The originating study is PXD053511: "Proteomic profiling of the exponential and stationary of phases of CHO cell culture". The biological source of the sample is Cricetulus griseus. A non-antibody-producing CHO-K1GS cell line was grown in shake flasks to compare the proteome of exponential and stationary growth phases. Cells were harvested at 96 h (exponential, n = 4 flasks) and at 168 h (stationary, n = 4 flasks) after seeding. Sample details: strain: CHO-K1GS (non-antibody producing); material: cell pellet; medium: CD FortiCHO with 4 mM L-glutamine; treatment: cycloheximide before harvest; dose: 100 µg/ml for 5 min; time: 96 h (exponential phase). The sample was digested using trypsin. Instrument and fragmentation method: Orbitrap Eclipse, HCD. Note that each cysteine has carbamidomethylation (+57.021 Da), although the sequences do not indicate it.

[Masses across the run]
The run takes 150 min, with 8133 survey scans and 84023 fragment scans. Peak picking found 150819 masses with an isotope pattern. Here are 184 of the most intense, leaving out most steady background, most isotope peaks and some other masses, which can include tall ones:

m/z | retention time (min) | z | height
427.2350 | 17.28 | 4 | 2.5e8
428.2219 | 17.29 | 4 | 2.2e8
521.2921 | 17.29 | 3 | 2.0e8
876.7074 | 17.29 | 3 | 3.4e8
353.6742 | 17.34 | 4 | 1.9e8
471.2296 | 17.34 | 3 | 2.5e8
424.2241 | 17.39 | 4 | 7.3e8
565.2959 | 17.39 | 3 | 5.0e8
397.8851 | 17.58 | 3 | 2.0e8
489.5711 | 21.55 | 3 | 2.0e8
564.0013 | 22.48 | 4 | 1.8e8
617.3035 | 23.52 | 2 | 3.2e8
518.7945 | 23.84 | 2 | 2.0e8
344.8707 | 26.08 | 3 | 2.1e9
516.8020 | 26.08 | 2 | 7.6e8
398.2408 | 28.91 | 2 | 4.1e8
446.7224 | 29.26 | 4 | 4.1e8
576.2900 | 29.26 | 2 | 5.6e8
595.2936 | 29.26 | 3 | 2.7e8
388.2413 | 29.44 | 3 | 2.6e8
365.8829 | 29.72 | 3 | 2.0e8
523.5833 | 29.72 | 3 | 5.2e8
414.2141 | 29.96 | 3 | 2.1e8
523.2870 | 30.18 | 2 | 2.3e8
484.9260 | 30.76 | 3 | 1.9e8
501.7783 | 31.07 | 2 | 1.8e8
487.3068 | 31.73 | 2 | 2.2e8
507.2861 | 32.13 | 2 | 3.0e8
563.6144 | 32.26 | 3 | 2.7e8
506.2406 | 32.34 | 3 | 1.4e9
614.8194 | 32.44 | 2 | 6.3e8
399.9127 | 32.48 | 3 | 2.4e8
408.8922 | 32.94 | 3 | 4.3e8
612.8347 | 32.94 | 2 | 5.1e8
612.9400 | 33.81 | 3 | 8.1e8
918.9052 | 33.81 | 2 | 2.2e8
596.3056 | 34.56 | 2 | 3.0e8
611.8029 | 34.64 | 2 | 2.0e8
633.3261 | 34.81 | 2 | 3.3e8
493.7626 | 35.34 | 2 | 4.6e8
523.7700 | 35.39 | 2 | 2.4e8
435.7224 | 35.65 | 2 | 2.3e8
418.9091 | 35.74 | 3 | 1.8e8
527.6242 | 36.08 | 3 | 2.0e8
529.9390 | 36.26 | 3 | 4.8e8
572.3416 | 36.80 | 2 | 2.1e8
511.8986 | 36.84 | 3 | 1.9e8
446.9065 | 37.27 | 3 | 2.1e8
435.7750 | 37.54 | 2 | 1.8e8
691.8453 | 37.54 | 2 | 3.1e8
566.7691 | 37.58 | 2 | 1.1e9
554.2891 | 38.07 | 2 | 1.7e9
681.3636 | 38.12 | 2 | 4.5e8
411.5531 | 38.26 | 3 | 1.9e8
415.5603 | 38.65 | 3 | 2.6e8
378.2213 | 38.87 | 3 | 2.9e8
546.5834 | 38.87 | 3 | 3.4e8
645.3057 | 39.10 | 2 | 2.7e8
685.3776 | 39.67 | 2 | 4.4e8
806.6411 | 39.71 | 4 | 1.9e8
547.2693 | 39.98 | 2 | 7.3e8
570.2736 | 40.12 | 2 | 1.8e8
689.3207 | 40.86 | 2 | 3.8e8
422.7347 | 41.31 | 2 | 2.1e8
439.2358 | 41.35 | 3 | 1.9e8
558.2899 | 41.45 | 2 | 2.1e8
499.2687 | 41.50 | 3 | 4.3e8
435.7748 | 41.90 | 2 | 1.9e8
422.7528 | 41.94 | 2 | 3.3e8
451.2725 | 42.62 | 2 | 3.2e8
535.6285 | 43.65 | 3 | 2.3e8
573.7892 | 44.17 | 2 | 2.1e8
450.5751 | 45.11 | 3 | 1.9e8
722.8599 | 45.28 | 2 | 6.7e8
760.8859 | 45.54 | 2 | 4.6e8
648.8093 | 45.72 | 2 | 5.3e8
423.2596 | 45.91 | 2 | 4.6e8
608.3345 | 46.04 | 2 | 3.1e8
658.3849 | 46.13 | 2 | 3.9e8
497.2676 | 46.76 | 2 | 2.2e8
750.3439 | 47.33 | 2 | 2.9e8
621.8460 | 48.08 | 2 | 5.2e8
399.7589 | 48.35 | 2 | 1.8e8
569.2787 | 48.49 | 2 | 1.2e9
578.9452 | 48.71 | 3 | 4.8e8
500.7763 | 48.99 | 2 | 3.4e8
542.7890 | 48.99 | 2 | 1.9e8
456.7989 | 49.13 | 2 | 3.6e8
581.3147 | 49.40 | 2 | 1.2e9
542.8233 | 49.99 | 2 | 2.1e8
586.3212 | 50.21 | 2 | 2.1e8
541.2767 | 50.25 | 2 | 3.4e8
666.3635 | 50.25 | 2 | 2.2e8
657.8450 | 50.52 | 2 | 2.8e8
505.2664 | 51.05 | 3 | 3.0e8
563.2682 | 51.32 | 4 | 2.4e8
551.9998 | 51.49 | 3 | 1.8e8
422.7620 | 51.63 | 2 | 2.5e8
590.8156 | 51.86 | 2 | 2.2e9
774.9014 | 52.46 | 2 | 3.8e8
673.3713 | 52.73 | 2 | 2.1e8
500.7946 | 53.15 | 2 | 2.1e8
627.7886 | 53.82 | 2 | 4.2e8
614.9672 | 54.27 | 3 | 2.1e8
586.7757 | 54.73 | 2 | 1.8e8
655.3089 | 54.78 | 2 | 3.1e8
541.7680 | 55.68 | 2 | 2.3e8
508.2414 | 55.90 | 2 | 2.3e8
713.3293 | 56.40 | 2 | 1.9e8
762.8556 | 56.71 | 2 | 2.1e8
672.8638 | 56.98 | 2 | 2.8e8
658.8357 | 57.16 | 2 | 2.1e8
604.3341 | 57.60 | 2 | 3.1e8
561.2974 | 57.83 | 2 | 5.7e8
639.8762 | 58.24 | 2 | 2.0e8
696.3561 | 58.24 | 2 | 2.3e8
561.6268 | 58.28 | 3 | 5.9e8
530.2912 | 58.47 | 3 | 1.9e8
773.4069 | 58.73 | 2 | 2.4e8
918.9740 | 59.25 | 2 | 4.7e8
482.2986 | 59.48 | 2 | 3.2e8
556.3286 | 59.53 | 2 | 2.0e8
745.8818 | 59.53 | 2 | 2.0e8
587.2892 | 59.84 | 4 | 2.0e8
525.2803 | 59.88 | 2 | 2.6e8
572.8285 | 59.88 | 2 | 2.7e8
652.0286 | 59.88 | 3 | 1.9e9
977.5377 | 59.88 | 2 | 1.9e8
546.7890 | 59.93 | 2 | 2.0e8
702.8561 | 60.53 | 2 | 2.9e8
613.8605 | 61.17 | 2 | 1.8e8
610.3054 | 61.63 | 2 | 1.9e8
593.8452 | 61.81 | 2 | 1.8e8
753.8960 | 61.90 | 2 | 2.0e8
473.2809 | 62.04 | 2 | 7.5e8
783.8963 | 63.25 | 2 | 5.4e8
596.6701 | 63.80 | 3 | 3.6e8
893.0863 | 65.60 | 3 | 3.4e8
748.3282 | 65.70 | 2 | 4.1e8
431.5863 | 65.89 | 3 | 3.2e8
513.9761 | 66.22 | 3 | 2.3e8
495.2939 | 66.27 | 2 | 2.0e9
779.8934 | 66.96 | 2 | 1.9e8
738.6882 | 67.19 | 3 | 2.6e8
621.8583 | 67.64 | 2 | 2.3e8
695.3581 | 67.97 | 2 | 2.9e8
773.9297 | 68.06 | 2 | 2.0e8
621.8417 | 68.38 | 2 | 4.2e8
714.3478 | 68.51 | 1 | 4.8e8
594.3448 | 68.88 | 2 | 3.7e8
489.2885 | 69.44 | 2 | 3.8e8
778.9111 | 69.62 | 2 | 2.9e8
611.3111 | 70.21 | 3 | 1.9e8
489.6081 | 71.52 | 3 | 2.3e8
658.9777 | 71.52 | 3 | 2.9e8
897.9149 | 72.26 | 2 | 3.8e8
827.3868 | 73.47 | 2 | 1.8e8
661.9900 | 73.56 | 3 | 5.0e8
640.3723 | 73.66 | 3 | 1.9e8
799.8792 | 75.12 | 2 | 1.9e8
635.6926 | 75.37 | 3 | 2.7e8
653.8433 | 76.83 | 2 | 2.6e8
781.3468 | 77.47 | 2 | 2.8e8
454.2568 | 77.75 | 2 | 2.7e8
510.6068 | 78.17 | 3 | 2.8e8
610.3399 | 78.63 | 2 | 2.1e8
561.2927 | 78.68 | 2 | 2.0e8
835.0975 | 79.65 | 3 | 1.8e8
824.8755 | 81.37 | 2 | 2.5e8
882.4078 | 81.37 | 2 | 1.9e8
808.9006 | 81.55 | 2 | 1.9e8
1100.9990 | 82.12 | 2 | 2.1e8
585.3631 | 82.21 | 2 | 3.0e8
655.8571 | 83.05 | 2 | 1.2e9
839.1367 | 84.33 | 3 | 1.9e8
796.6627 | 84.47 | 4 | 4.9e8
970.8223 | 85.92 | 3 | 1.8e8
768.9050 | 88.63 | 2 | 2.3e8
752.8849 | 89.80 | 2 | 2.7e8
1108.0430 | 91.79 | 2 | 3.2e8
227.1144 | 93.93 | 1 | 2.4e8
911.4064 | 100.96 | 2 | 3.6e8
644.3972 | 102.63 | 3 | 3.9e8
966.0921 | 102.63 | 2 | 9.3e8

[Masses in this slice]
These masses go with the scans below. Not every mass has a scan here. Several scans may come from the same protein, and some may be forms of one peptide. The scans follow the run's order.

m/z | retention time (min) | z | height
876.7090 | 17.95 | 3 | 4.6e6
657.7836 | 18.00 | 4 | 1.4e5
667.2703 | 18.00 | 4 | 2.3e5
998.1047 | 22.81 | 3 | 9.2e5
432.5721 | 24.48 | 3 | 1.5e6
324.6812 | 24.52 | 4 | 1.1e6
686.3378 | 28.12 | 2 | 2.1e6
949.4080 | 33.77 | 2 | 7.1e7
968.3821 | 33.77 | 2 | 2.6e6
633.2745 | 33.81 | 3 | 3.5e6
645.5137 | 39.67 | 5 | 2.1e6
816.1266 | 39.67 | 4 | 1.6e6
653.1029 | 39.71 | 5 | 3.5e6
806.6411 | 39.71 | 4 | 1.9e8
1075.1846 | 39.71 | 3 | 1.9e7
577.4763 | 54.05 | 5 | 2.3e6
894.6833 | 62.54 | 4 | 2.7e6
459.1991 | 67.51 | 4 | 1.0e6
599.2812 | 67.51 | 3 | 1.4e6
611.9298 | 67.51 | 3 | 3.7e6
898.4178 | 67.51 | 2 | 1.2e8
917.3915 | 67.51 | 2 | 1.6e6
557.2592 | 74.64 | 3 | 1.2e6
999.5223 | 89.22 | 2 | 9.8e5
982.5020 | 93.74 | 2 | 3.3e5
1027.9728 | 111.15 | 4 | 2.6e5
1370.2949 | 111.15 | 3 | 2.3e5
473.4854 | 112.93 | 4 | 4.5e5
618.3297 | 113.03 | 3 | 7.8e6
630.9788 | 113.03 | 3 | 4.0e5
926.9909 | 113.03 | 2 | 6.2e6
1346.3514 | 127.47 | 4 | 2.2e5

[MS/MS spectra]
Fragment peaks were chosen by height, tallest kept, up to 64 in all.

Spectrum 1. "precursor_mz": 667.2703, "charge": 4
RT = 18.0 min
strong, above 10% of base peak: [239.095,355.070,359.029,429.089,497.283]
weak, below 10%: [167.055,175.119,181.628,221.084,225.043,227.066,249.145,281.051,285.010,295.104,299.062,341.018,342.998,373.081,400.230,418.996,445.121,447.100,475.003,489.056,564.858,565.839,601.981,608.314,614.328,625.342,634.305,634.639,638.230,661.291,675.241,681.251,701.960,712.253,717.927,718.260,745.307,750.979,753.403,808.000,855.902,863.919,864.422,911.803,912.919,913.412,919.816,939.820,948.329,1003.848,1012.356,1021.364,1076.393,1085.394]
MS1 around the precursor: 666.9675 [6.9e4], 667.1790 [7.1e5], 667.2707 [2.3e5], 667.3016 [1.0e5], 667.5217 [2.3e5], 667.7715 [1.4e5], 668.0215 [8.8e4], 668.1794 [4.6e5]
Interpreted peaks:
  175.119 y1
  227.066 b2-H2O
  249.145 y4 2+
  400.230 y3
  497.283 y4
  608.314 y5-NH3
  625.342 y5
  745.307 y13-NH3 2+
  750.979 y19 3+
  753.403 y6
  808.000 y21 3+
  919.816 b16-H2O 2+
  948.329 b17-H2O 2+
  1012.356 b18-H2O 2+
  1021.364 b18 2+
  1076.393 b19-H2O 2+
  1085.394 b19 2+
Candidate: EDGNEEDKENQGDETQGQQPPQR, carrying a potassium ion in place of a proton (+37.956 Da) at an undetermined site [0.40]
Source protein: Y box protein 1 (Ybx1, A0A8C2LH34), if the peptide is right

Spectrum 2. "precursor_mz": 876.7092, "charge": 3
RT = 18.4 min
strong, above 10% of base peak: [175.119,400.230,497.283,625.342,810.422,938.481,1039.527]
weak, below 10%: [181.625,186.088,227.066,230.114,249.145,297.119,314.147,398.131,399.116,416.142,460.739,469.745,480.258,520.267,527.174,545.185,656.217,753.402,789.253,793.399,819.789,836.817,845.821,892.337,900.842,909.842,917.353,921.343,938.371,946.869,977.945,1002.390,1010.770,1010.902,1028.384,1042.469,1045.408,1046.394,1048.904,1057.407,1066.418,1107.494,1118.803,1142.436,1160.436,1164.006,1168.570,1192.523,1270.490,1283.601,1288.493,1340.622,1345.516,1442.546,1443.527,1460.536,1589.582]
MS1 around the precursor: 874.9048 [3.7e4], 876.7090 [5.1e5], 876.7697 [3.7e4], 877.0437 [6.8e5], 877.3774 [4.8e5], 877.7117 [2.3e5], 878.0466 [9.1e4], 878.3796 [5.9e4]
Interpreted peaks:
  175.119 y1
  186.088 int(QG)
  227.066 b2-H2O
  230.114 int(TQ)
  249.145 y4 2+
  314.147 int(QGQ)
  398.131 b4-H2O
  399.116 b4-NH3
  400.230 y3
  416.142 b4
  469.745 y8 2+
  480.258 y4-NH3
  497.283 y4
  520.267 y9 2+
  527.174 b5-H2O
  545.185 b5
  625.342 y5
  656.217 b6-H2O
  753.402 y6
  789.253 b7
  793.399 y7-NH3
  810.422 y7
  836.817 b15-H2O 2+
  845.821 b15 2+
  900.842 b16-H2O 2+
  909.842 b16 2+
  917.353 b8
  938.481 y8
  977.945 y17 2+
  1002.390 b18 2+
  1028.384 b9-H2O
  1039.527 y9
  1042.469 y18 2+
  1046.394 b9
  1057.407 b19-H2O 2+
  1066.418 b19 2+
  1160.436 b10
  1164.006 y20 2+
  1168.570 y10
  1192.523 y21 2+
  1270.490 b11-H2O
  1283.601 y11
  1288.493 b11
  1340.622 y12
  1345.516 b12
  1443.527 b13-NH3
  1460.536 b13
  1589.582 b14
Candidate: EDGNEEDKENQGDETQGQQPPQR [0.99]
Source protein: Y box protein 1 (Ybx1, A0A8C2LH34)

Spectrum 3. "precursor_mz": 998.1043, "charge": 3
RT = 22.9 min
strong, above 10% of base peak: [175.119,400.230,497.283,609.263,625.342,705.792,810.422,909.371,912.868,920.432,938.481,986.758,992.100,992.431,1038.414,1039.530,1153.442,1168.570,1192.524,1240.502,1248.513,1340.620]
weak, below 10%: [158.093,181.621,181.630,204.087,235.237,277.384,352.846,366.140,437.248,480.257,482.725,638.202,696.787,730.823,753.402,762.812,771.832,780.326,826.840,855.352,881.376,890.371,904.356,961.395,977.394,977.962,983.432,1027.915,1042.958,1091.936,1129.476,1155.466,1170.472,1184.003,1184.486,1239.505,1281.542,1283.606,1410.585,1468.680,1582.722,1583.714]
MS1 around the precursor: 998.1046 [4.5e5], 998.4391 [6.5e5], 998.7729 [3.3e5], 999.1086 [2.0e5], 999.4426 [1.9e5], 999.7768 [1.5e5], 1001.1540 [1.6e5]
Against scan 2, this peptide measures about 364.19 Da heavier. Recurring here: that scan's y6, y7, y8, y9, y10, y11, y12 and y21 2+. Shifted by that mass: scan 2's b4 to 780.326 (b7 here), b5 to 909.371 (b8 here), b7 to 1153.442 (b10 here), b8 to 1281.542 (b11 here), b9 to 1410.585 (b12 here).
Interpreted peaks:
  158.093 y1-NH3
  175.119 y1
  400.230 y3
  480.257 y4-NH3
  497.283 y4
  609.263 b5
  625.342 y5
  696.787 b12-H2O 2+
  705.792 b12 2+
  753.402 y6
  762.812 b13 2+
  780.326 b7
  810.422 y7
  826.840 b14 2+
  855.352 b15 2+
  881.376 a8
  904.356 b16-NH3 2+
  909.371 b8
  912.868 b16 2+
  920.432 y16 2+
  938.481 y8
  977.394 b17 2+
  992.100 prec-H2O 3+
  992.431 prec-NH3 3+
  1027.915 b18 2+
  1038.414 b9
  1039.530 y9
  1091.936 b19 2+
  1153.442 b10
  1168.570 y10
  1184.003 y21-NH3 2+
  1184.486 b21 2+
  1192.524 y21 2+
  1239.505 b22-H2O 2+
  1248.513 b22 2+
  1281.542 b11
  1283.606 y11
  1340.620 y12
  1410.585 b12
  1468.680 y13
  1582.722 y14
  1583.714 y14 13C
Candidate: [-17.0265]-QPREDGNEEDKENQGDETQGQQPPQR [0.99]
Source protein: Y box protein 1 (Ybx1, A0A8C2LH34)

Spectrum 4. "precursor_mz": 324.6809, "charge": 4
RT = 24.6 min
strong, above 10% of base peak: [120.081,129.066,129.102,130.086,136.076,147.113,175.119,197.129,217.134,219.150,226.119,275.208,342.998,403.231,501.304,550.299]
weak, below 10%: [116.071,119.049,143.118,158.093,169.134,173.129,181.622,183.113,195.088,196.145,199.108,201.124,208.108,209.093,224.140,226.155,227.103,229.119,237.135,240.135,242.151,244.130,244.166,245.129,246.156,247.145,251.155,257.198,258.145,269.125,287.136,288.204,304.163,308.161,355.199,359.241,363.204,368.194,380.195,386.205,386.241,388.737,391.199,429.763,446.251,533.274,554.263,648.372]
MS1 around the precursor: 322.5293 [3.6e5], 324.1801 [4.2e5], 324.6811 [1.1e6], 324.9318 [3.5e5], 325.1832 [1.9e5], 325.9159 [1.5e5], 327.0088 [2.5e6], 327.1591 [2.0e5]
Interpreted peaks:
  120.081 imm. F
  129.102 y1-H2O
  130.086 y1-NH3
  136.076 imm. Y
  147.113 y1
  224.140 b2-H2O
  242.151 b2
  251.155 y4 2+
  257.198 y2-H2O
  275.208 y2
  355.199 int(PEK)
  386.241 y3-H2O
  388.737 y6 2+
  391.199 int(DKF)
  446.251 y7 2+
  501.304 y4
  554.263 int(YDKF)
  648.372 y5
Candidate: QIYDKFPEKK [0.99]
Source protein: TEA domain family member 1 (Tead1, A0A8C2M0F3)

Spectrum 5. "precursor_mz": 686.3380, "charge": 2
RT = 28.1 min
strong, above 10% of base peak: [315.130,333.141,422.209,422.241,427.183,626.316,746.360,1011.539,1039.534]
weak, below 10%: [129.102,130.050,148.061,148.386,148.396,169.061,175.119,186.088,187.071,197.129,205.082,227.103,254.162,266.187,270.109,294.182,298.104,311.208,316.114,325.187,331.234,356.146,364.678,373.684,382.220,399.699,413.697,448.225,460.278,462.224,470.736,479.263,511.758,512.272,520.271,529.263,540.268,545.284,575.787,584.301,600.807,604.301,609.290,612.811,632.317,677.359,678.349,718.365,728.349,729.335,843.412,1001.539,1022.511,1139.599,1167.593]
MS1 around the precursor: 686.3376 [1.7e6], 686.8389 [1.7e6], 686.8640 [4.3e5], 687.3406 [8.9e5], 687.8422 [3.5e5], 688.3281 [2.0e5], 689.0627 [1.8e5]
Interpreted peaks:
  130.050 y1-H2O
  148.061 y1
  186.088 int(QG)
  187.071 y2-H2O
  197.129 int(PV)
  205.082 y2
  254.162 b2
  294.182 int(PPV)
  315.130 y3-H2O
  316.114 y3-NH3
  325.187 int(PVQ)
  333.141 y3
  364.678 b6-H2O 2+
  373.684 b6 2+
  382.220 b3
  413.697 b7-NH3 2+
  422.209 b7 2+
  422.241 int(PPVQ)
  462.224 b8-NH3 2+
  470.736 b8 2+
  479.263 int(PPVQG)
  511.758 b9-NH3 2+
  520.271 b9 2+
  529.263 y5
  545.284 b4
  575.787 b10-NH3 2+
  584.301 b10 2+
  604.301 b11-NH3 2+
  609.290 y6-NH3
  612.811 b11 2+
  626.316 y6
  632.317 b5
  718.365 a6
  728.349 b6-H2O
  729.335 b6-NH3
  746.360 b6
  843.412 b7
  1011.539 a9
  1022.511 b9-NH3
  1039.534 b9
  1139.599 a10
  1167.593 b10
Candidate: RPQYSNPPVQGE [0.99]
Source protein: Y box protein 1 (Ybx1, A0A8C2LH34)

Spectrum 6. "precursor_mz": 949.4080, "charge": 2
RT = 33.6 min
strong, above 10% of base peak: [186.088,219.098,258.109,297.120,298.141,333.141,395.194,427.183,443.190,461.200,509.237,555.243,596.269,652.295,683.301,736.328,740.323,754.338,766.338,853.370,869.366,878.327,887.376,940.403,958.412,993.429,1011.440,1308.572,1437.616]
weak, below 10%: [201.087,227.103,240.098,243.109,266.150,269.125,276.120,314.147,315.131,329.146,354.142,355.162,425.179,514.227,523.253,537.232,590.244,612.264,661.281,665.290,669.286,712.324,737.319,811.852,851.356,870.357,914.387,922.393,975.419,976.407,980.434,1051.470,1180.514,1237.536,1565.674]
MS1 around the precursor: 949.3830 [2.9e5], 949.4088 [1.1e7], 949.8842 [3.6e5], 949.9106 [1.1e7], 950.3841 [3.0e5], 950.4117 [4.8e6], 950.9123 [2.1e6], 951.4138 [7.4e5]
Interpreted peaks:
  186.088 int(QG)
  201.087 y2-H2O
  219.098 y2
  227.103 int(PE)
  240.098 b3-H2O
  243.109 int(QGG)
  258.109 b3
  266.150 int(PPA)
  276.120 y3
  298.141 int(PAE)
  314.147 int(QGGA)
  315.131 y4-H2O
  329.146 int(AEQ)
  333.141 y4
  355.162 b4
  395.194 int(PPAE)
  427.183 int(PEAE)
  443.190 y5-H2O
  461.200 y5
  509.237 int(PPAEN)
  523.253 b6
  555.243 int(PEAEQ)
  590.244 y6
  596.269 int(PPAENS)
  612.264 int(PEAEQG)
  652.295 b7
  661.281 y7
  766.338 b8
  853.370 b9
  869.366 y9-H2O
  870.357 y9-NH3
  887.376 y9
  922.393 b10-H2O
  940.403 b10
  958.412 y10
  993.429 b11-H2O
  1011.440 b11
  1237.536 b13
  1308.572 b14
  1437.616 b15
  1565.674 b16
Candidate: AADPPAENSSAPEAEQGGAE [0.99]
Source protein: Y box protein 1 (Ybx1, A0A8C2LH34)

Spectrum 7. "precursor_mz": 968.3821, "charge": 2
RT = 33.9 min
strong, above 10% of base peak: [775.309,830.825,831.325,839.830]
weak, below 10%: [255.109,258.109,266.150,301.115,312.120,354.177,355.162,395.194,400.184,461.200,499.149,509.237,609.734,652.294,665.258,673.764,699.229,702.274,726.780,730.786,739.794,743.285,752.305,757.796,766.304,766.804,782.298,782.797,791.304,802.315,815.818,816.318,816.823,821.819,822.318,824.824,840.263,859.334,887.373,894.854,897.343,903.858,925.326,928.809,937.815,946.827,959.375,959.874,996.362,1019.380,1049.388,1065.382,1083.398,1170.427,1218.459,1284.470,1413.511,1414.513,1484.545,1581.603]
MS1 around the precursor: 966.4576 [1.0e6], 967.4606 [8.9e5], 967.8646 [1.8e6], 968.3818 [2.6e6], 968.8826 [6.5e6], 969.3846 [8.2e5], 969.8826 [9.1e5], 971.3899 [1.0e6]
Interpreted peaks:
  258.109 b3
  355.162 b4
  461.200 y5
  652.294 b7
  699.229 y7
  925.326 y9
  959.375 prec-H2O 2+
  959.874 prec-NH3 2+
  996.362 y10
  1065.382 y11-H2O
  1083.398 y11
  1170.427 y12
  1284.470 y13
  1413.511 y14
  1414.513 y14 13C
  1484.545 y15
  1581.603 y16
Candidate: AADPPAENSSAPEAEQGGAE + a calcium ion in place of two protons (+37.947 Da) (site open) [0.40]
Source protein: Y box protein 1 (Ybx1, A0A8C2LH34), if the peptide is right

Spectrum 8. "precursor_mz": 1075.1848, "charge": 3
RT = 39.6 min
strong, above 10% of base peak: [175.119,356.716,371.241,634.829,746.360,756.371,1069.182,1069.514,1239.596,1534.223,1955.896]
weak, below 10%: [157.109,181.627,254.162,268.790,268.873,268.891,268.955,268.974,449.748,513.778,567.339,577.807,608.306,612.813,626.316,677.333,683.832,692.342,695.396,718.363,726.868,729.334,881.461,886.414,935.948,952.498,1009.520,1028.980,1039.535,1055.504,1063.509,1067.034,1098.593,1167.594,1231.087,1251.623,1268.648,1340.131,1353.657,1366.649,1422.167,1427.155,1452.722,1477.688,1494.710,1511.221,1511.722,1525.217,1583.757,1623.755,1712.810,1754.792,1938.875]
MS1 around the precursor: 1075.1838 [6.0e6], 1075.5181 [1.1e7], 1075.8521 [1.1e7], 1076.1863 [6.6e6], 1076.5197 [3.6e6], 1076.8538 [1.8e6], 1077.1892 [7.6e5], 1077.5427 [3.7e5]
Compared with scan 5, the neutral mass is about 1851.87 Da heavier. The peaks in common include scan 5's b2, b6, b9, b10 and b11 2+.
Interpreted peaks:
  157.109 y1-H2O
  175.119 y1
  254.162 b2
  356.716 y6 2+
  371.241 y3
  449.748 y8 2+
  513.778 y10 2+
  567.339 y5-NH3
  577.807 y11 2+
  608.306 int(PPVQGE)
  612.813 b11 2+
  626.316 y12-NH3 2+
  634.829 y12 2+
  677.333 b12 2+
  683.832 y13-NH3 2+
  692.342 y13 2+
  695.396 y6-NH3
  718.363 a6
  726.868 b13 2+
  729.334 b6-NH3
  746.360 b6
  756.371 y15 2+
  881.461 y8-NH3
  886.414 y17 2+
  935.948 y18 2+
  952.498 y9-NH3
  1009.520 y10-NH3
  1028.980 y20 2+
  1039.535 b9
  1069.182 prec-H2O 3+
  1069.514 prec-NH3 3+
  1167.594 b10
  1231.087 y24-NH3 2+
  1239.596 y24 2+
  1251.623 y12-NH3
  1268.648 y12
  1340.131 y26 2+
  1353.657 b12
  1366.649 y13-NH3
  1427.155 b27 2+
  1452.722 b13
  1494.710 y15-NH3
  1511.722 y15
  1525.217 b29 2+
  1534.223 y29 2+
  1583.757 b14
  1623.755 y16-NH3
  1712.810 b15
  1754.792 y17-NH3
  1938.875 b18-NH3
  1955.896 b18
Candidate: RPQYSNPPVQGEVMEGADNQGAGEQGRPVR [0.99]
Source protein: Y box protein 1 (Ybx1, A0A8C2LH34)

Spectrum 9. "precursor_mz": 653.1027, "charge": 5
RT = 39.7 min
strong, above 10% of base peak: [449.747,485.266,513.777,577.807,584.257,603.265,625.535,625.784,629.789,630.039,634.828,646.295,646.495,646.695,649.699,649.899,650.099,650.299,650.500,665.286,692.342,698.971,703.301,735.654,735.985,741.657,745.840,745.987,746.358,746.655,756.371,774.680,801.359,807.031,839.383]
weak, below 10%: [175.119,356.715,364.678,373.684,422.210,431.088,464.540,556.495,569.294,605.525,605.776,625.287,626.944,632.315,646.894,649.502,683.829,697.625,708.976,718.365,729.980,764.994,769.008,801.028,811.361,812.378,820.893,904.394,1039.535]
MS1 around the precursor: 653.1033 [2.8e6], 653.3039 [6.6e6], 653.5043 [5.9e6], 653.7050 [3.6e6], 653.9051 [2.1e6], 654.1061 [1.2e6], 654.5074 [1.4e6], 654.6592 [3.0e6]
Against scan 8, the neutral mass is about 37.94 Da heavier. Recurring here: that scan's y1, y6 2+, y8 2+, y10 2+, y11 2+, y12 2+, y13 2+ and y15 2+. Shifted by that mass, divided by the ion's charge: that scan's b13 2+ to 745.840.
Interpreted peaks:
  175.119 y1
  356.715 y6 2+
  364.678 b6-H2O 2+
  373.684 b6 2+
  422.210 b7 2+
  449.747 y8 2+
  485.266 y9 2+
  513.777 y10 2+
  569.294 y11-NH3 2+
  577.807 y11 2+
  632.315 b5
  634.828 y12 2+
  649.502 prec-H2O 5+
  649.699 prec-NH3 5+
  649.899 prec-NH3 5+ 13C
  650.099 prec-NH3 5+ 13C2
  650.299 prec-NH3 5+ 13C3
  683.829 y13-NH3 2+
  692.342 y13 2+
  698.971 y20 3+
  718.365 a6
  741.657 y21 3+
  745.840 b13 2+
  746.358 b6
  756.371 y15 2+
  774.680 y22 3+
  807.031 y23 3+
  811.361 b14 2+
  812.378 y16-NH3 2+
  820.893 y16 2+
  839.383 y24 3+
  904.394 b16 2+
  1039.535 b9
Candidate: RPQYSNPPVQGEVMEGADNQGAGEQGRPVR with a calcium ion in place of two protons (+37.947 Da) (unlocalised) [0.90]
Source protein: Y box protein 1 (Ybx1, A0A8C2LH34)

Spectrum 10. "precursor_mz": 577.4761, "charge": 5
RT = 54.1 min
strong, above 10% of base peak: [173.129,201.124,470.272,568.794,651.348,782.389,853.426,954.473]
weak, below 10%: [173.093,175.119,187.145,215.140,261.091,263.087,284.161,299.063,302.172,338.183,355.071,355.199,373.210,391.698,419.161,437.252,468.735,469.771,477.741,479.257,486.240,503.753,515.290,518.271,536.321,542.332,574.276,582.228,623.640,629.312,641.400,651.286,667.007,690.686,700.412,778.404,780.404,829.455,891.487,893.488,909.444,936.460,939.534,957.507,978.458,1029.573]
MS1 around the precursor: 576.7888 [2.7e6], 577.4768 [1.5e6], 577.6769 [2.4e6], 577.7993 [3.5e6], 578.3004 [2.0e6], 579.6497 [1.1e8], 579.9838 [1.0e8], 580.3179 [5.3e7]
Interpreted peaks: no assignments
Candidate: none found

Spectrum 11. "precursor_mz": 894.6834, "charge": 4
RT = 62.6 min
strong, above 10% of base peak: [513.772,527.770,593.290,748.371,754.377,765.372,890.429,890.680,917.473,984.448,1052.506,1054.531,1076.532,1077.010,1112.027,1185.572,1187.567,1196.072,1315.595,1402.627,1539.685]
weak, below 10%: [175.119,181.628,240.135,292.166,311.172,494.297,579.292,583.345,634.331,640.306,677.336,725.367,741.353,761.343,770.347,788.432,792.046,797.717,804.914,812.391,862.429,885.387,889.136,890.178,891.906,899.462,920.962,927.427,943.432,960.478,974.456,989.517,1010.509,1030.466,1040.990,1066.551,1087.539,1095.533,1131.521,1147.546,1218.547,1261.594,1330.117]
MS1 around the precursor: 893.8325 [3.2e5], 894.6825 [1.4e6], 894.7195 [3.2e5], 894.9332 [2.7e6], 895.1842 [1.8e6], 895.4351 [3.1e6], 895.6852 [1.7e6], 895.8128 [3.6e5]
Interpreted peaks:
  175.119 y1
  240.135 int(PAA)
  292.166 int(YK)
  311.172 int(PAAA)
  527.770 b9 2+
  593.290 b10 2+
  634.331 int(PNLTAH)
  640.306 y5
  677.336 b12 2+
  725.367 b21 3+
  741.353 y6
  748.371 b14 2+
  754.377 b22 3+
  761.343 y14-H2O 2+
  765.372 y23 3+
  770.347 y14 2+
  797.717 y24 3+
  804.914 b15 2+
  812.391 y7
  890.178 prec-H2O 4+
  890.429 prec-NH3 4+
  890.680 prec-NH3 4+ 13C
  891.906 y17 2+
  899.462 b8-H2O
  917.473 b8
  927.427 y18 2+
  943.432 y8
  960.478 b19-H2O 2+
  984.448 y19 2+
  1010.509 b20-NH3 2+
  1030.466 y9
  1040.990 y20 2+
  1052.506 y31 3+
  1054.531 b9
  1087.539 b21 2+
  1112.027 y22 2+
  1131.521 y10
  1147.546 y23 2+
  1185.572 b10
  1187.567 y24-NH3 2+
  1196.072 y24 2+
  1218.547 y11
  1261.594 y25 2+
  1315.595 y12
  1330.117 y26 2+
  1402.627 y13
  1539.685 y14
Candidate: [+42.0106]-SYKPNLTAHMPAAALNAGSVHSPSTSMATSSQYR [0.99]
Source protein: Cyclin-dependent kinase 2-associated protein (Cdk2ap1, A0A8C2QPA1)

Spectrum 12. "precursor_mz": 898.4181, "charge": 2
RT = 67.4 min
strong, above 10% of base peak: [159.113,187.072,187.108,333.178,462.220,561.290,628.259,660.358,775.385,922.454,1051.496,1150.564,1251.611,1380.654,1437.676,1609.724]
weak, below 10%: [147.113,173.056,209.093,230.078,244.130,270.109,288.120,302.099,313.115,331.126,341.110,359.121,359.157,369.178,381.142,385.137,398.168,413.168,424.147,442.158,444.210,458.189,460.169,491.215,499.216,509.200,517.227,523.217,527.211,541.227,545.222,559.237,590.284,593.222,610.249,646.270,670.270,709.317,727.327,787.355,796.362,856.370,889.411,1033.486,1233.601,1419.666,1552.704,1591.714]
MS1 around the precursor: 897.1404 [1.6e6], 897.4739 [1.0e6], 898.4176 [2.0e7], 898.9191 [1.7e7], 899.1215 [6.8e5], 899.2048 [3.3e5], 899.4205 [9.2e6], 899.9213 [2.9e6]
Interpreted peaks:
  147.113 y1
  159.113 a2
  173.056 int(GD)
  187.072 int(GE)
  187.108 b2
  230.078 int(GDG)
  244.130 b3
  270.109 int(GET-H2O)
  288.120 int(GET)
  302.099 int(DGE)
  333.178 y3
  359.121 int(GDGE)
  359.157 b4
  398.168 b5-H2O
  444.210 y4-H2O
  462.220 y4
  491.215 int(VEFD)
  517.227 a6
  527.211 b6-H2O
  545.222 b6
  561.290 y5
  628.259 b7-H2O
  646.270 b7
  660.358 y6
  727.327 b8-H2O
  775.385 y7
  796.362 y15-H2O 2+
  856.370 b9-H2O
  889.411 prec-H2O 2+
  922.454 y8
  1033.486 y9-H2O
  1051.496 y9
  1150.564 y10
  1233.601 y11-H2O
  1251.611 y11
  1380.654 y12
  1419.666 y13-H2O
  1437.676 y13
  1552.704 y14
  1591.714 y15-H2O
  1609.724 y15
Candidate: SVGDGETVEFDVVEGEK [0.99]
Source protein: Y box protein 1 (Ybx1, A0A8C2LH34)

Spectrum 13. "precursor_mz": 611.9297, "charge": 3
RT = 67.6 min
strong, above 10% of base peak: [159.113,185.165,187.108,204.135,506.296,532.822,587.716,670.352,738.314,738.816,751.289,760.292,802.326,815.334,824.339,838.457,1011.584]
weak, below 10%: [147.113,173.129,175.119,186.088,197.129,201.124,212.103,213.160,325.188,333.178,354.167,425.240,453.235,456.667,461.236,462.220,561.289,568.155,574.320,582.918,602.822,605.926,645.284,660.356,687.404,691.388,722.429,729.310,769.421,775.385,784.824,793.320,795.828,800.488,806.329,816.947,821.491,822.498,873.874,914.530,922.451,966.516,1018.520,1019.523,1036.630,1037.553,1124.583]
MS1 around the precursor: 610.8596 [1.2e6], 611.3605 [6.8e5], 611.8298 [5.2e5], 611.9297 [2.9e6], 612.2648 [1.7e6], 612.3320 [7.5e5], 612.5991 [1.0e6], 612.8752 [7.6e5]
Relative to scan 12, this peptide measures about 37.95 Da heavier. The peaks in common include that scan's b2, y1, y3, y4, y5, y6, y7 and y8.
Interpreted peaks:
  147.113 y1
  159.113 a2
  173.129 int(TV-CO)
  187.108 b2
  201.124 int(TV)
  333.178 y3
  462.220 y4
  561.289 y5
  582.918 y16 3+
  605.926 prec-H2O 3+
  645.284 y11 2+
  660.356 y6
  729.310 y13-H2O 2+
  738.314 y13 2+
  738.816 y13 2+ 13C
  775.385 y7
  795.828 y14 2+
  815.334 y15-H2O 2+
  824.339 y15 2+
  873.874 y16 2+
  922.451 y8
Candidate: SVGDGETVEFDVVEGEK + a calcium ion in place of two protons (+37.947 Da) (site open) [0.90]
Source protein: Y box protein 1 (Ybx1, A0A8C2LH34)

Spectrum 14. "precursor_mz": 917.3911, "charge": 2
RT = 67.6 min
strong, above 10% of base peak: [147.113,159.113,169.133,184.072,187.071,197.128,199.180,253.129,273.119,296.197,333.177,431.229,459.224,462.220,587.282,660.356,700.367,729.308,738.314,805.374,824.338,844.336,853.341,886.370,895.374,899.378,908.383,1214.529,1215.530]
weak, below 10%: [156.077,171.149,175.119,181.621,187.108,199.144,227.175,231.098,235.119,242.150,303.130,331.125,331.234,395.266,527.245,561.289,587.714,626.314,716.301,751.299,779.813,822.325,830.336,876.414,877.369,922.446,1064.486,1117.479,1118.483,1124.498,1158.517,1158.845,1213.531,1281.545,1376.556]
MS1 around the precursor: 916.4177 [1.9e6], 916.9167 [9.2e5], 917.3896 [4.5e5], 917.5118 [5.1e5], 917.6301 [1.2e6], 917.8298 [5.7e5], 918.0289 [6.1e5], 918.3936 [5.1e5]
Same neutral mass as scan 13, at another charge and at about the same time. The peaks in common include scan 13's y1, y3, y4, y5, y6, y8, y13 2+ and y15 2+.
Interpreted peaks:
  147.113 y1
  159.113 a2
  187.108 b2
  333.177 y3
  462.220 y4
  561.289 y5
  660.356 y6
  729.308 y13-H2O 2+
  738.314 y13 2+
  824.338 y15 2+
  908.383 prec-H2O 2+
  922.446 y8
Candidate: SVGDGETVEFDVVEGEK with a calcium ion in place of two protons (+37.947 Da) (unlocalised) [0.90]
Source protein: Y box protein 1 (Ybx1, A0A8C2LH34)

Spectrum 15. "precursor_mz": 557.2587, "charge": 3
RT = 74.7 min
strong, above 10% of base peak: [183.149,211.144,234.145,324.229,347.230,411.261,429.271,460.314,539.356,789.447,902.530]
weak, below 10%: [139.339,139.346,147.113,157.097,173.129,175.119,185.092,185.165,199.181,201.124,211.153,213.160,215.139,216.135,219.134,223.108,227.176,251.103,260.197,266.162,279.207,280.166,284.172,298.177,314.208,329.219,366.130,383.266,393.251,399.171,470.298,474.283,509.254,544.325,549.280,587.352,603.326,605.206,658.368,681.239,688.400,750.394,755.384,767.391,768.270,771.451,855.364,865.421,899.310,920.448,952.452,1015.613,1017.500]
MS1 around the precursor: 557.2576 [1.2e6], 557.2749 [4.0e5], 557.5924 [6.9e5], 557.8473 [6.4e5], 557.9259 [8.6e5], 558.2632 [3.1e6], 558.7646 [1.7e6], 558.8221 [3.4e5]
Interpreted peaks:
  147.113 y1
  157.097 a2
  185.092 b2
  266.162 y2-H2O
  284.172 y2
  544.325 y4
  605.206 b5
  658.368 y5
  768.270 b6
  771.451 y6
  899.310 b7
Candidate: SPMCEYMINFIHK [0.90]
Source protein: TEA domain family member 1 (Tead1, A0A8C2M0F3)
Probably co-isolated: VLITTDLLAR, 2+, precursor 557.85. Ions: y1 175.119, b2 213.160, y5 587.352, y6 688.400, y7 789.447, y8 902.530, y9 1015.613

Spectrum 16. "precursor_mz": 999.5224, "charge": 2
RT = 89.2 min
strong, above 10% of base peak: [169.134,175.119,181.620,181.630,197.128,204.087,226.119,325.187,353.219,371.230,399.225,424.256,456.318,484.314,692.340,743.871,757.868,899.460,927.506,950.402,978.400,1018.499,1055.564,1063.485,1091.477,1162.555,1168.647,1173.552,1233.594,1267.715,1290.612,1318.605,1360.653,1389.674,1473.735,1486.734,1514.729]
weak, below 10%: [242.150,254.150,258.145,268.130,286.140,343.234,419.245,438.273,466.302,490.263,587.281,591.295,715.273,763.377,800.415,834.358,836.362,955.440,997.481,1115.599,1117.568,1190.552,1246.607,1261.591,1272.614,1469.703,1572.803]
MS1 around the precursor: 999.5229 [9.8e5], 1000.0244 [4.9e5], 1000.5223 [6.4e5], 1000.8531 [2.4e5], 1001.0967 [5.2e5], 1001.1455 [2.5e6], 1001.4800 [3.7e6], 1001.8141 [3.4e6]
Interpreted peaks:
  175.119 y1
  899.460 y15 2+
  1018.499 y8
  1117.568 y9
  1246.607 y10
  1360.653 y11
  1473.735 y12
  1572.803 y13
Candidate: LSPQVINEVWQEETIGR [0.90]
Source protein: T-complex protein 11-like protein 1 (I79_003021, G3GYX3)

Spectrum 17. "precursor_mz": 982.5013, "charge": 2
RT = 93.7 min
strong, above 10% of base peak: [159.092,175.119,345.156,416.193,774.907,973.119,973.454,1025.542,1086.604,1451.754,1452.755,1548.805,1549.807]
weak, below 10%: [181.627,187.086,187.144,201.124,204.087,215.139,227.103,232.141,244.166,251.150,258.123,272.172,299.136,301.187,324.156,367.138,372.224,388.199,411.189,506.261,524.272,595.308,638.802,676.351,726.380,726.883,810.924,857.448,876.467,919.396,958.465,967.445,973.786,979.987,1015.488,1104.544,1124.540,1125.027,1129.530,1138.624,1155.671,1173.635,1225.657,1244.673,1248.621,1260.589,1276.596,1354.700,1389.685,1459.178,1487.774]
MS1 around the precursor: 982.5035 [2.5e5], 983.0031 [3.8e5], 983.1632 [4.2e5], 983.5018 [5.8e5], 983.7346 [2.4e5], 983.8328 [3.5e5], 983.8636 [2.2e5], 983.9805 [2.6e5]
Interpreted peaks:
  159.092 imm. W
  201.124 int(SL)
  227.103 int(PE)
  244.166 y2
  258.123 int(AW)
  301.187 y3
  324.156 int(PPE)
  345.156 b3
  372.224 y4
  388.199 a4
  411.189 int(PPES)
  416.193 b4
  524.272 int(PPESL)
  595.308 int(PESLPA)
  726.380 y14 2+
  726.883 y14 2+ 13C
  774.907 y15 2+
  857.448 y8
  1025.542 y10
  1138.624 y11
  1225.657 y12
  1354.700 y13
  1451.754 y14
  1452.755 y14 13C
  1548.805 y15
  1549.807 y15 13C
Candidate: SAWAPPESLPAGLWEAGPK [0.99]
Source protein: Sterol regulatory element-binding protein cleavage-activating protein (SCAP, P97260)
Probably co-isolated: LHLQSTDYGNFLANEASPLTVSVIDDK, 3+, precursor 983.16. Ions: b2 251.150, y6 676.351, y8 876.467, b8 958.465, b9 1015.488, y10 1086.604, b10 1129.530, y11 1173.635, y12 1244.673, b11 1276.596, b12 1389.685

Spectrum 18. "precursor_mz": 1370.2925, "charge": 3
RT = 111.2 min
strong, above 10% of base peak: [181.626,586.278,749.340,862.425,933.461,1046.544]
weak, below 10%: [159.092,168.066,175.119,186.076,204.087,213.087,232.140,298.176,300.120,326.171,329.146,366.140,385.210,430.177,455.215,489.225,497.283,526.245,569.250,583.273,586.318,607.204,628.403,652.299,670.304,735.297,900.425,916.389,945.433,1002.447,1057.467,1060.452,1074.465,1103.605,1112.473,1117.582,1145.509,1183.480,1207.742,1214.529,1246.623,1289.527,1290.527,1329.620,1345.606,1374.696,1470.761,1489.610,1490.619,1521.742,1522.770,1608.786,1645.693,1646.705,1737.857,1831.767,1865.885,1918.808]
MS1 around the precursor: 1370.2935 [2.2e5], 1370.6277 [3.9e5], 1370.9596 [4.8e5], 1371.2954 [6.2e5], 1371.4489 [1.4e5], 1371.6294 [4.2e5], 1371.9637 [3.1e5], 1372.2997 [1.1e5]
Interpreted peaks:
  159.092 imm. W
  175.119 y1
  213.087 int(PD)
  232.140 y2
  300.120 int(SPD)
  326.171 int(PID)
  329.146 int(QEA)
  385.210 int(EALA)
  455.215 int(PDIE)
  489.225 y4
  569.250 y5-NH3
  583.273 int(PDIEQ)
  586.278 y5
  607.204 b6
  670.304 int(PDIEQS)
  735.297 b7
  749.340 y6
  862.425 y7
  916.389 b17 2+
  933.461 y8
  945.433 b9
  1046.544 y9
  1060.452 b10
  1117.582 y10
  1246.623 y11
  1289.527 b12
  1290.527 b12 13C
  1374.696 y12
  1489.610 b14
  1490.619 b14 13C
  1521.742 y13
  1608.786 y14
  1645.693 b16
  1646.705 b16 13C
  1831.767 b17
  1865.885 y16
  1918.808 b18
Candidate: MSDSADKPIDNDAEGVWSPDIEQSFQEALAIYPPCGR [0.99]
Source protein: TEA domain family member 1 (Tead1, A0A8C2M0F3)

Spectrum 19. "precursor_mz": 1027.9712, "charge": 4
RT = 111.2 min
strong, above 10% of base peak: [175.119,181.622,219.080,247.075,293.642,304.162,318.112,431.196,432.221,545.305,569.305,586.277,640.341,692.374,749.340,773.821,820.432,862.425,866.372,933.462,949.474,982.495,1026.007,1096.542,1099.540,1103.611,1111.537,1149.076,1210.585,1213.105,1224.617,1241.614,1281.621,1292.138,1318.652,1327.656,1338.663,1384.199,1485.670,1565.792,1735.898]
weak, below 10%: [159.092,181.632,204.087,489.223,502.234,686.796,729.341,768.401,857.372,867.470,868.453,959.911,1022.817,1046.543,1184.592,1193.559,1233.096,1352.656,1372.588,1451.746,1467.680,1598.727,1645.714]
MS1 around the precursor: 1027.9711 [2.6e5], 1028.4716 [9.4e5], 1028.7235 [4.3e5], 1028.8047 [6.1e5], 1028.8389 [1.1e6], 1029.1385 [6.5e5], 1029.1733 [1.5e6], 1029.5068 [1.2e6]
Same neutral mass as scan 18, in a different charge state and at about the same time. Recurring here: scan 18's b16, y1, y4, y5, y6, y7, y8 and y9.
Interpreted peaks:
  159.092 imm. W
  175.119 y1
  219.080 b2
  293.642 y5 2+
  489.223 y4
  586.277 y5
  749.340 y6
  773.821 b15 2+
  862.425 y7
  933.462 y8
  959.911 b18 2+
  1046.543 y9
  1645.714 b16
Candidate: MSDSADKPIDNDAEGVWSPDIEQSFQEALAIYPPCGR [0.90]
Source protein: TEA domain family member 1 (Tead1, A0A8C2M0F3)
Probably co-isolated: FTLDCTHPVEDGIMDAANFEQFLQER, 3+, precursor 1028.47. Ions: y2 304.162, y3 432.221, y4 545.305, y5 692.374, y6 820.432, y7 949.474, y8 1096.542, y9 1210.585, y10 1281.621, y11 1352.656, b12 1372.588, y12 1467.680, b13 1485.670, y13 1598.727

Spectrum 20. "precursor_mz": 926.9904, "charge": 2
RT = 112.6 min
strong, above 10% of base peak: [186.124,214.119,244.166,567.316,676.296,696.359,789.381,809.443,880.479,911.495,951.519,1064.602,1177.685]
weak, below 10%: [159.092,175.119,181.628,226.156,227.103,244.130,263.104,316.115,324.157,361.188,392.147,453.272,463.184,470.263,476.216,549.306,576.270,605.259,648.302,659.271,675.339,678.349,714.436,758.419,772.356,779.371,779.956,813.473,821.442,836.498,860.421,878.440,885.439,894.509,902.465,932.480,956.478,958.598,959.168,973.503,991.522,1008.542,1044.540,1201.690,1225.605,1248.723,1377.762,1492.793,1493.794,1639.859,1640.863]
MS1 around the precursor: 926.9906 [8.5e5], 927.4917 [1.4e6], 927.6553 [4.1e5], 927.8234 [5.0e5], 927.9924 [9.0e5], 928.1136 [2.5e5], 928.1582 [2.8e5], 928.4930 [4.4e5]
Interpreted peaks:
  186.124 a2
  214.119 b2
  226.156 y2-H2O
  227.103 int(EP)
  244.166 y2
  263.104 int(FD)
  316.115 int(DEA)
  324.157 int(EPP)
  361.188 b3
  392.147 int(FDE)
  463.184 int(FDEA)
  470.263 y4
  476.216 b4
  549.306 y5-H2O
  567.316 y5
  605.259 b5
  648.302 a6
  659.271 b6-NH3
  676.296 b6
  678.349 y6-H2O
  696.359 y6
  772.356 b7-NH3
  789.381 b7
  809.443 y7
  880.479 y8
  885.439 b8-NH3
  902.465 b8
  951.519 y9
  956.478 b9-NH3
  973.503 b9
  1044.540 b10
  1064.602 y10
  1177.685 y11
  1248.723 y12
  1377.762 y13
  1492.793 y14
  1493.794 y14 13C
  1639.859 y15
  1640.863 y15 13C
Candidate: NVFDEAILAALEPPEPK [0.99]
Source protein: Cell division control protein 42 homolog (Cdc42, G3HIM4)

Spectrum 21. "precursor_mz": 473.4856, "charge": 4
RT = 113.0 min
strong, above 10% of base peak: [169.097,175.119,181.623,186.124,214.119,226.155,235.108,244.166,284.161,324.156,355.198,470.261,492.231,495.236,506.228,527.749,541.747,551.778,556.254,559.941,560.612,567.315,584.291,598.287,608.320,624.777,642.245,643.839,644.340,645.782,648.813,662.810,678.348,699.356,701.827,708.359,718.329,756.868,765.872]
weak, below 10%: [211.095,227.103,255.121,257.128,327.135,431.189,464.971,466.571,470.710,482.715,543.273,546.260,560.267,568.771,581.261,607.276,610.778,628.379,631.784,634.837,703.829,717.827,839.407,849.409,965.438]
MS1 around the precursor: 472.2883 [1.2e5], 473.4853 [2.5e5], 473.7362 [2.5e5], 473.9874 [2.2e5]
Compared with scan 20, this peptide measures about 37.95 Da heavier. The peaks in common include scan 20's b2, y2, y4 and y5.
Interpreted peaks:
  186.124 a2
  214.119 b2
  226.155 y2-H2O
  227.103 int(PE)
  244.166 y2
  284.161 y5 2+
  324.156 int(PPE)
  355.198 y3-H2O
  470.261 y4
  495.236 y9 2+
  551.778 y10 2+
  567.315 y5
  608.320 y11 2+
  634.837 y12-H2O 2+
  643.839 y12 2+
  644.340 y12 2+ 13C
  699.356 y13-H2O 2+
  708.359 y13 2+
  756.868 y14-H2O 2+
  765.872 y14 2+
  839.407 y15 2+
Candidate: NVFDEAILAALEPPEPK with a calcium ion in place of two protons (+37.947 Da) (unlocalised) [0.90]
Source protein: Cell division control protein 42 homolog (Cdc42, G3HIM4)

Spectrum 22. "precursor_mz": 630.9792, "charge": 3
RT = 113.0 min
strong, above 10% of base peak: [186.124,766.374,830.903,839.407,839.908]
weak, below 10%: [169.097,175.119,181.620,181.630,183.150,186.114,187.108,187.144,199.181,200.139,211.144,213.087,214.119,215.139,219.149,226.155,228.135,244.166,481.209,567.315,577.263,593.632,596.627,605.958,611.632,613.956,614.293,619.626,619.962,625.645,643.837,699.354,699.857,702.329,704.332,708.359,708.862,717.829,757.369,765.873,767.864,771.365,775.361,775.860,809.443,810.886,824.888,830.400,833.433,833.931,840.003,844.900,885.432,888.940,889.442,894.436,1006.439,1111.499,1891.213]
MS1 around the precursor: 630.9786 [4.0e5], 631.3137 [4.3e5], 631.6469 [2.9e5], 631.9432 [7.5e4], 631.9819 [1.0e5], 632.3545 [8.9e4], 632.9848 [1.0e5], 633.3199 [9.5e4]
The same neutral mass as scan 21, in a different charge state and at about the same time. Recurring here: scan 21's b2, y2, y5, y12 2+, y13 2+, y14 2+ and y15 2+.
Interpreted peaks:
  186.124 a2
  187.108 y3 2+
  214.119 b2
  226.155 y2-H2O
  244.166 y2
  567.315 y5
  643.837 y12 2+
  699.354 y13-H2O 2+
  708.359 y13 2+
  708.862 y13 2+ 13C
  765.873 y14 2+
  771.365 b7-H2O
  830.400 y15-H2O 2+
  839.407 y15 2+
  885.432 b8-NH3
  888.940 y16 2+
Candidate: NVFDEAILAALEPPEPK and a calcium ion in place of two protons (+37.947 Da), position not fixed by the fragments [0.90]
Source protein: Cell division control protein 42 homolog (Cdc42, G3HIM4)

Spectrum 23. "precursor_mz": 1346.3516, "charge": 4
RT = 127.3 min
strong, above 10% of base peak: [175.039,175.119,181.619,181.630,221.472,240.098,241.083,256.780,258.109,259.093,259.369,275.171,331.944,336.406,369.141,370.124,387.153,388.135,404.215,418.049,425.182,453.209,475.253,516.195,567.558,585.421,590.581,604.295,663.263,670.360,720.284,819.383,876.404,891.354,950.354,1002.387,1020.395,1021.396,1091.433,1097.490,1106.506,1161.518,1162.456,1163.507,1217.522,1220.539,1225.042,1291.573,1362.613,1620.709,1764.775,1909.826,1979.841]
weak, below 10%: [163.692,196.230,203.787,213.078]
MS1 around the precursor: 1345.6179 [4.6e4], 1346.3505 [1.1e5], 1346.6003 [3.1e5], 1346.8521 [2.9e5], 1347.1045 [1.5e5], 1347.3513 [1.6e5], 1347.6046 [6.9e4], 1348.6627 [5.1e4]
Interpreted peaks: no assignments
Candidate: none found

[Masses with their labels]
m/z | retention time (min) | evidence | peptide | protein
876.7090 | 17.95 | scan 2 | EDGNEEDKENQGDETQGQQPPQR | Ybx1
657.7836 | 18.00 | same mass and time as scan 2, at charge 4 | EDGNEEDKENQGDETQGQQPPQR | Ybx1
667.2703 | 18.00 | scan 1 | EDGNEEDKENQGDETQGQQPPQR and a potassium ion in place of a proton (+37.956 Da), position not fixed by the fragments (only a guess) | Ybx1, if the peptide is right
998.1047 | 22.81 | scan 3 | [-17.0265]-QPREDGNEEDKENQGDETQGQQPPQR | Ybx1
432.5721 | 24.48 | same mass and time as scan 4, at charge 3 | QIYDKFPEKK | Tead1
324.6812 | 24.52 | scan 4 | QIYDKFPEKK | Tead1
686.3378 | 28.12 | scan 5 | RPQYSNPPVQGE | Ybx1
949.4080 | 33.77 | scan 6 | AADPPAENSSAPEAEQGGAE | Ybx1
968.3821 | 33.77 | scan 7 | AADPPAENSSAPEAEQGGAE, carrying a calcium ion in place of two protons (+37.947 Da) at an undetermined site (only a guess) | Ybx1, if the peptide is right
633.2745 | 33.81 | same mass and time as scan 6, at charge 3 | AADPPAENSSAPEAEQGGAE | Ybx1
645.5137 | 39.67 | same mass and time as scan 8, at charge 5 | RPQYSNPPVQGEVMEGADNQGAGEQGRPVR | Ybx1
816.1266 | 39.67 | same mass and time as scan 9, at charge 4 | RPQYSNPPVQGEVMEGADNQGAGEQGRPVR with a calcium ion in place of two protons (+37.947 Da) (unlocalised) | Ybx1
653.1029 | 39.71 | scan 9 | RPQYSNPPVQGEVMEGADNQGAGEQGRPVR, carrying a calcium ion in place of two protons (+37.947 Da) at an undetermined site | Ybx1
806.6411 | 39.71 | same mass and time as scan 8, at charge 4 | RPQYSNPPVQGEVMEGADNQGAGEQGRPVR | Ybx1
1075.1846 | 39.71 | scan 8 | RPQYSNPPVQGEVMEGADNQGAGEQGRPVR | Ybx1
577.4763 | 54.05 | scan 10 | no label | -
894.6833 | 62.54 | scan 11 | [+42.0106]-SYKPNLTAHMPAAALNAGSVHSPSTSMATSSQYR | Cdk2ap1
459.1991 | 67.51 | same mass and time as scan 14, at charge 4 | SVGDGETVEFDVVEGEK with a calcium ion in place of two protons (+37.947 Da) (unlocalised) | Ybx1
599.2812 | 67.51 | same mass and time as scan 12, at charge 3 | SVGDGETVEFDVVEGEK | Ybx1
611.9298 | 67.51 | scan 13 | SVGDGETVEFDVVEGEK plus a calcium ion in place of two protons (+37.947 Da), site not determined | Ybx1
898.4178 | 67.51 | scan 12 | SVGDGETVEFDVVEGEK | Ybx1
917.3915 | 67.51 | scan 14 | SVGDGETVEFDVVEGEK plus a calcium ion in place of two protons (+37.947 Da), site not determined | Ybx1
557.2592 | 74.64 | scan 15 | SPMCEYMINFIHK | Tead1
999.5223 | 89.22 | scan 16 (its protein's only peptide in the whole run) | LSPQVINEVWQEETIGR | T-complex protein 11-like protein 1 (G3GYX3) (rests on one peptide)
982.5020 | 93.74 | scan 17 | SAWAPPESLPAGLWEAGPK | SCAP
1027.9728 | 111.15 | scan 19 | MSDSADKPIDNDAEGVWSPDIEQSFQEALAIYPPCGR | Tead1
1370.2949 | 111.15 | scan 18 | MSDSADKPIDNDAEGVWSPDIEQSFQEALAIYPPCGR | Tead1
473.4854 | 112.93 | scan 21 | NVFDEAILAALEPPEPK + a calcium ion in place of two protons (+37.947 Da) (site open) | Cdc42
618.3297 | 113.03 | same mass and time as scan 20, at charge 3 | NVFDEAILAALEPPEPK | Cdc42
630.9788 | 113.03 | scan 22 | NVFDEAILAALEPPEPK with a calcium ion in place of two protons (+37.947 Da) (unlocalised) | Cdc42
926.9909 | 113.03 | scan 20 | NVFDEAILAALEPPEPK | Cdc42
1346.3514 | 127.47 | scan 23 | no label | -

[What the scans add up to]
- Scans 2, 3, 5, 6, 8, 9, 12, 13 and 14: 6 peptides of Y box protein 1 (Ybx1, A0A8C2LH34). These scans cover residues 100-116, 203-232, 252-277 and 303-322 of its 322 residues. Scans 1 and 7 may belong here too.
- Scans 4, 15, 18 and 19: 3 peptides of TEA domain family member 1 (Tead1, A0A8C2M0F3). These scans cover residues 4-40, 271-280 and 366-378 of its 436 residues.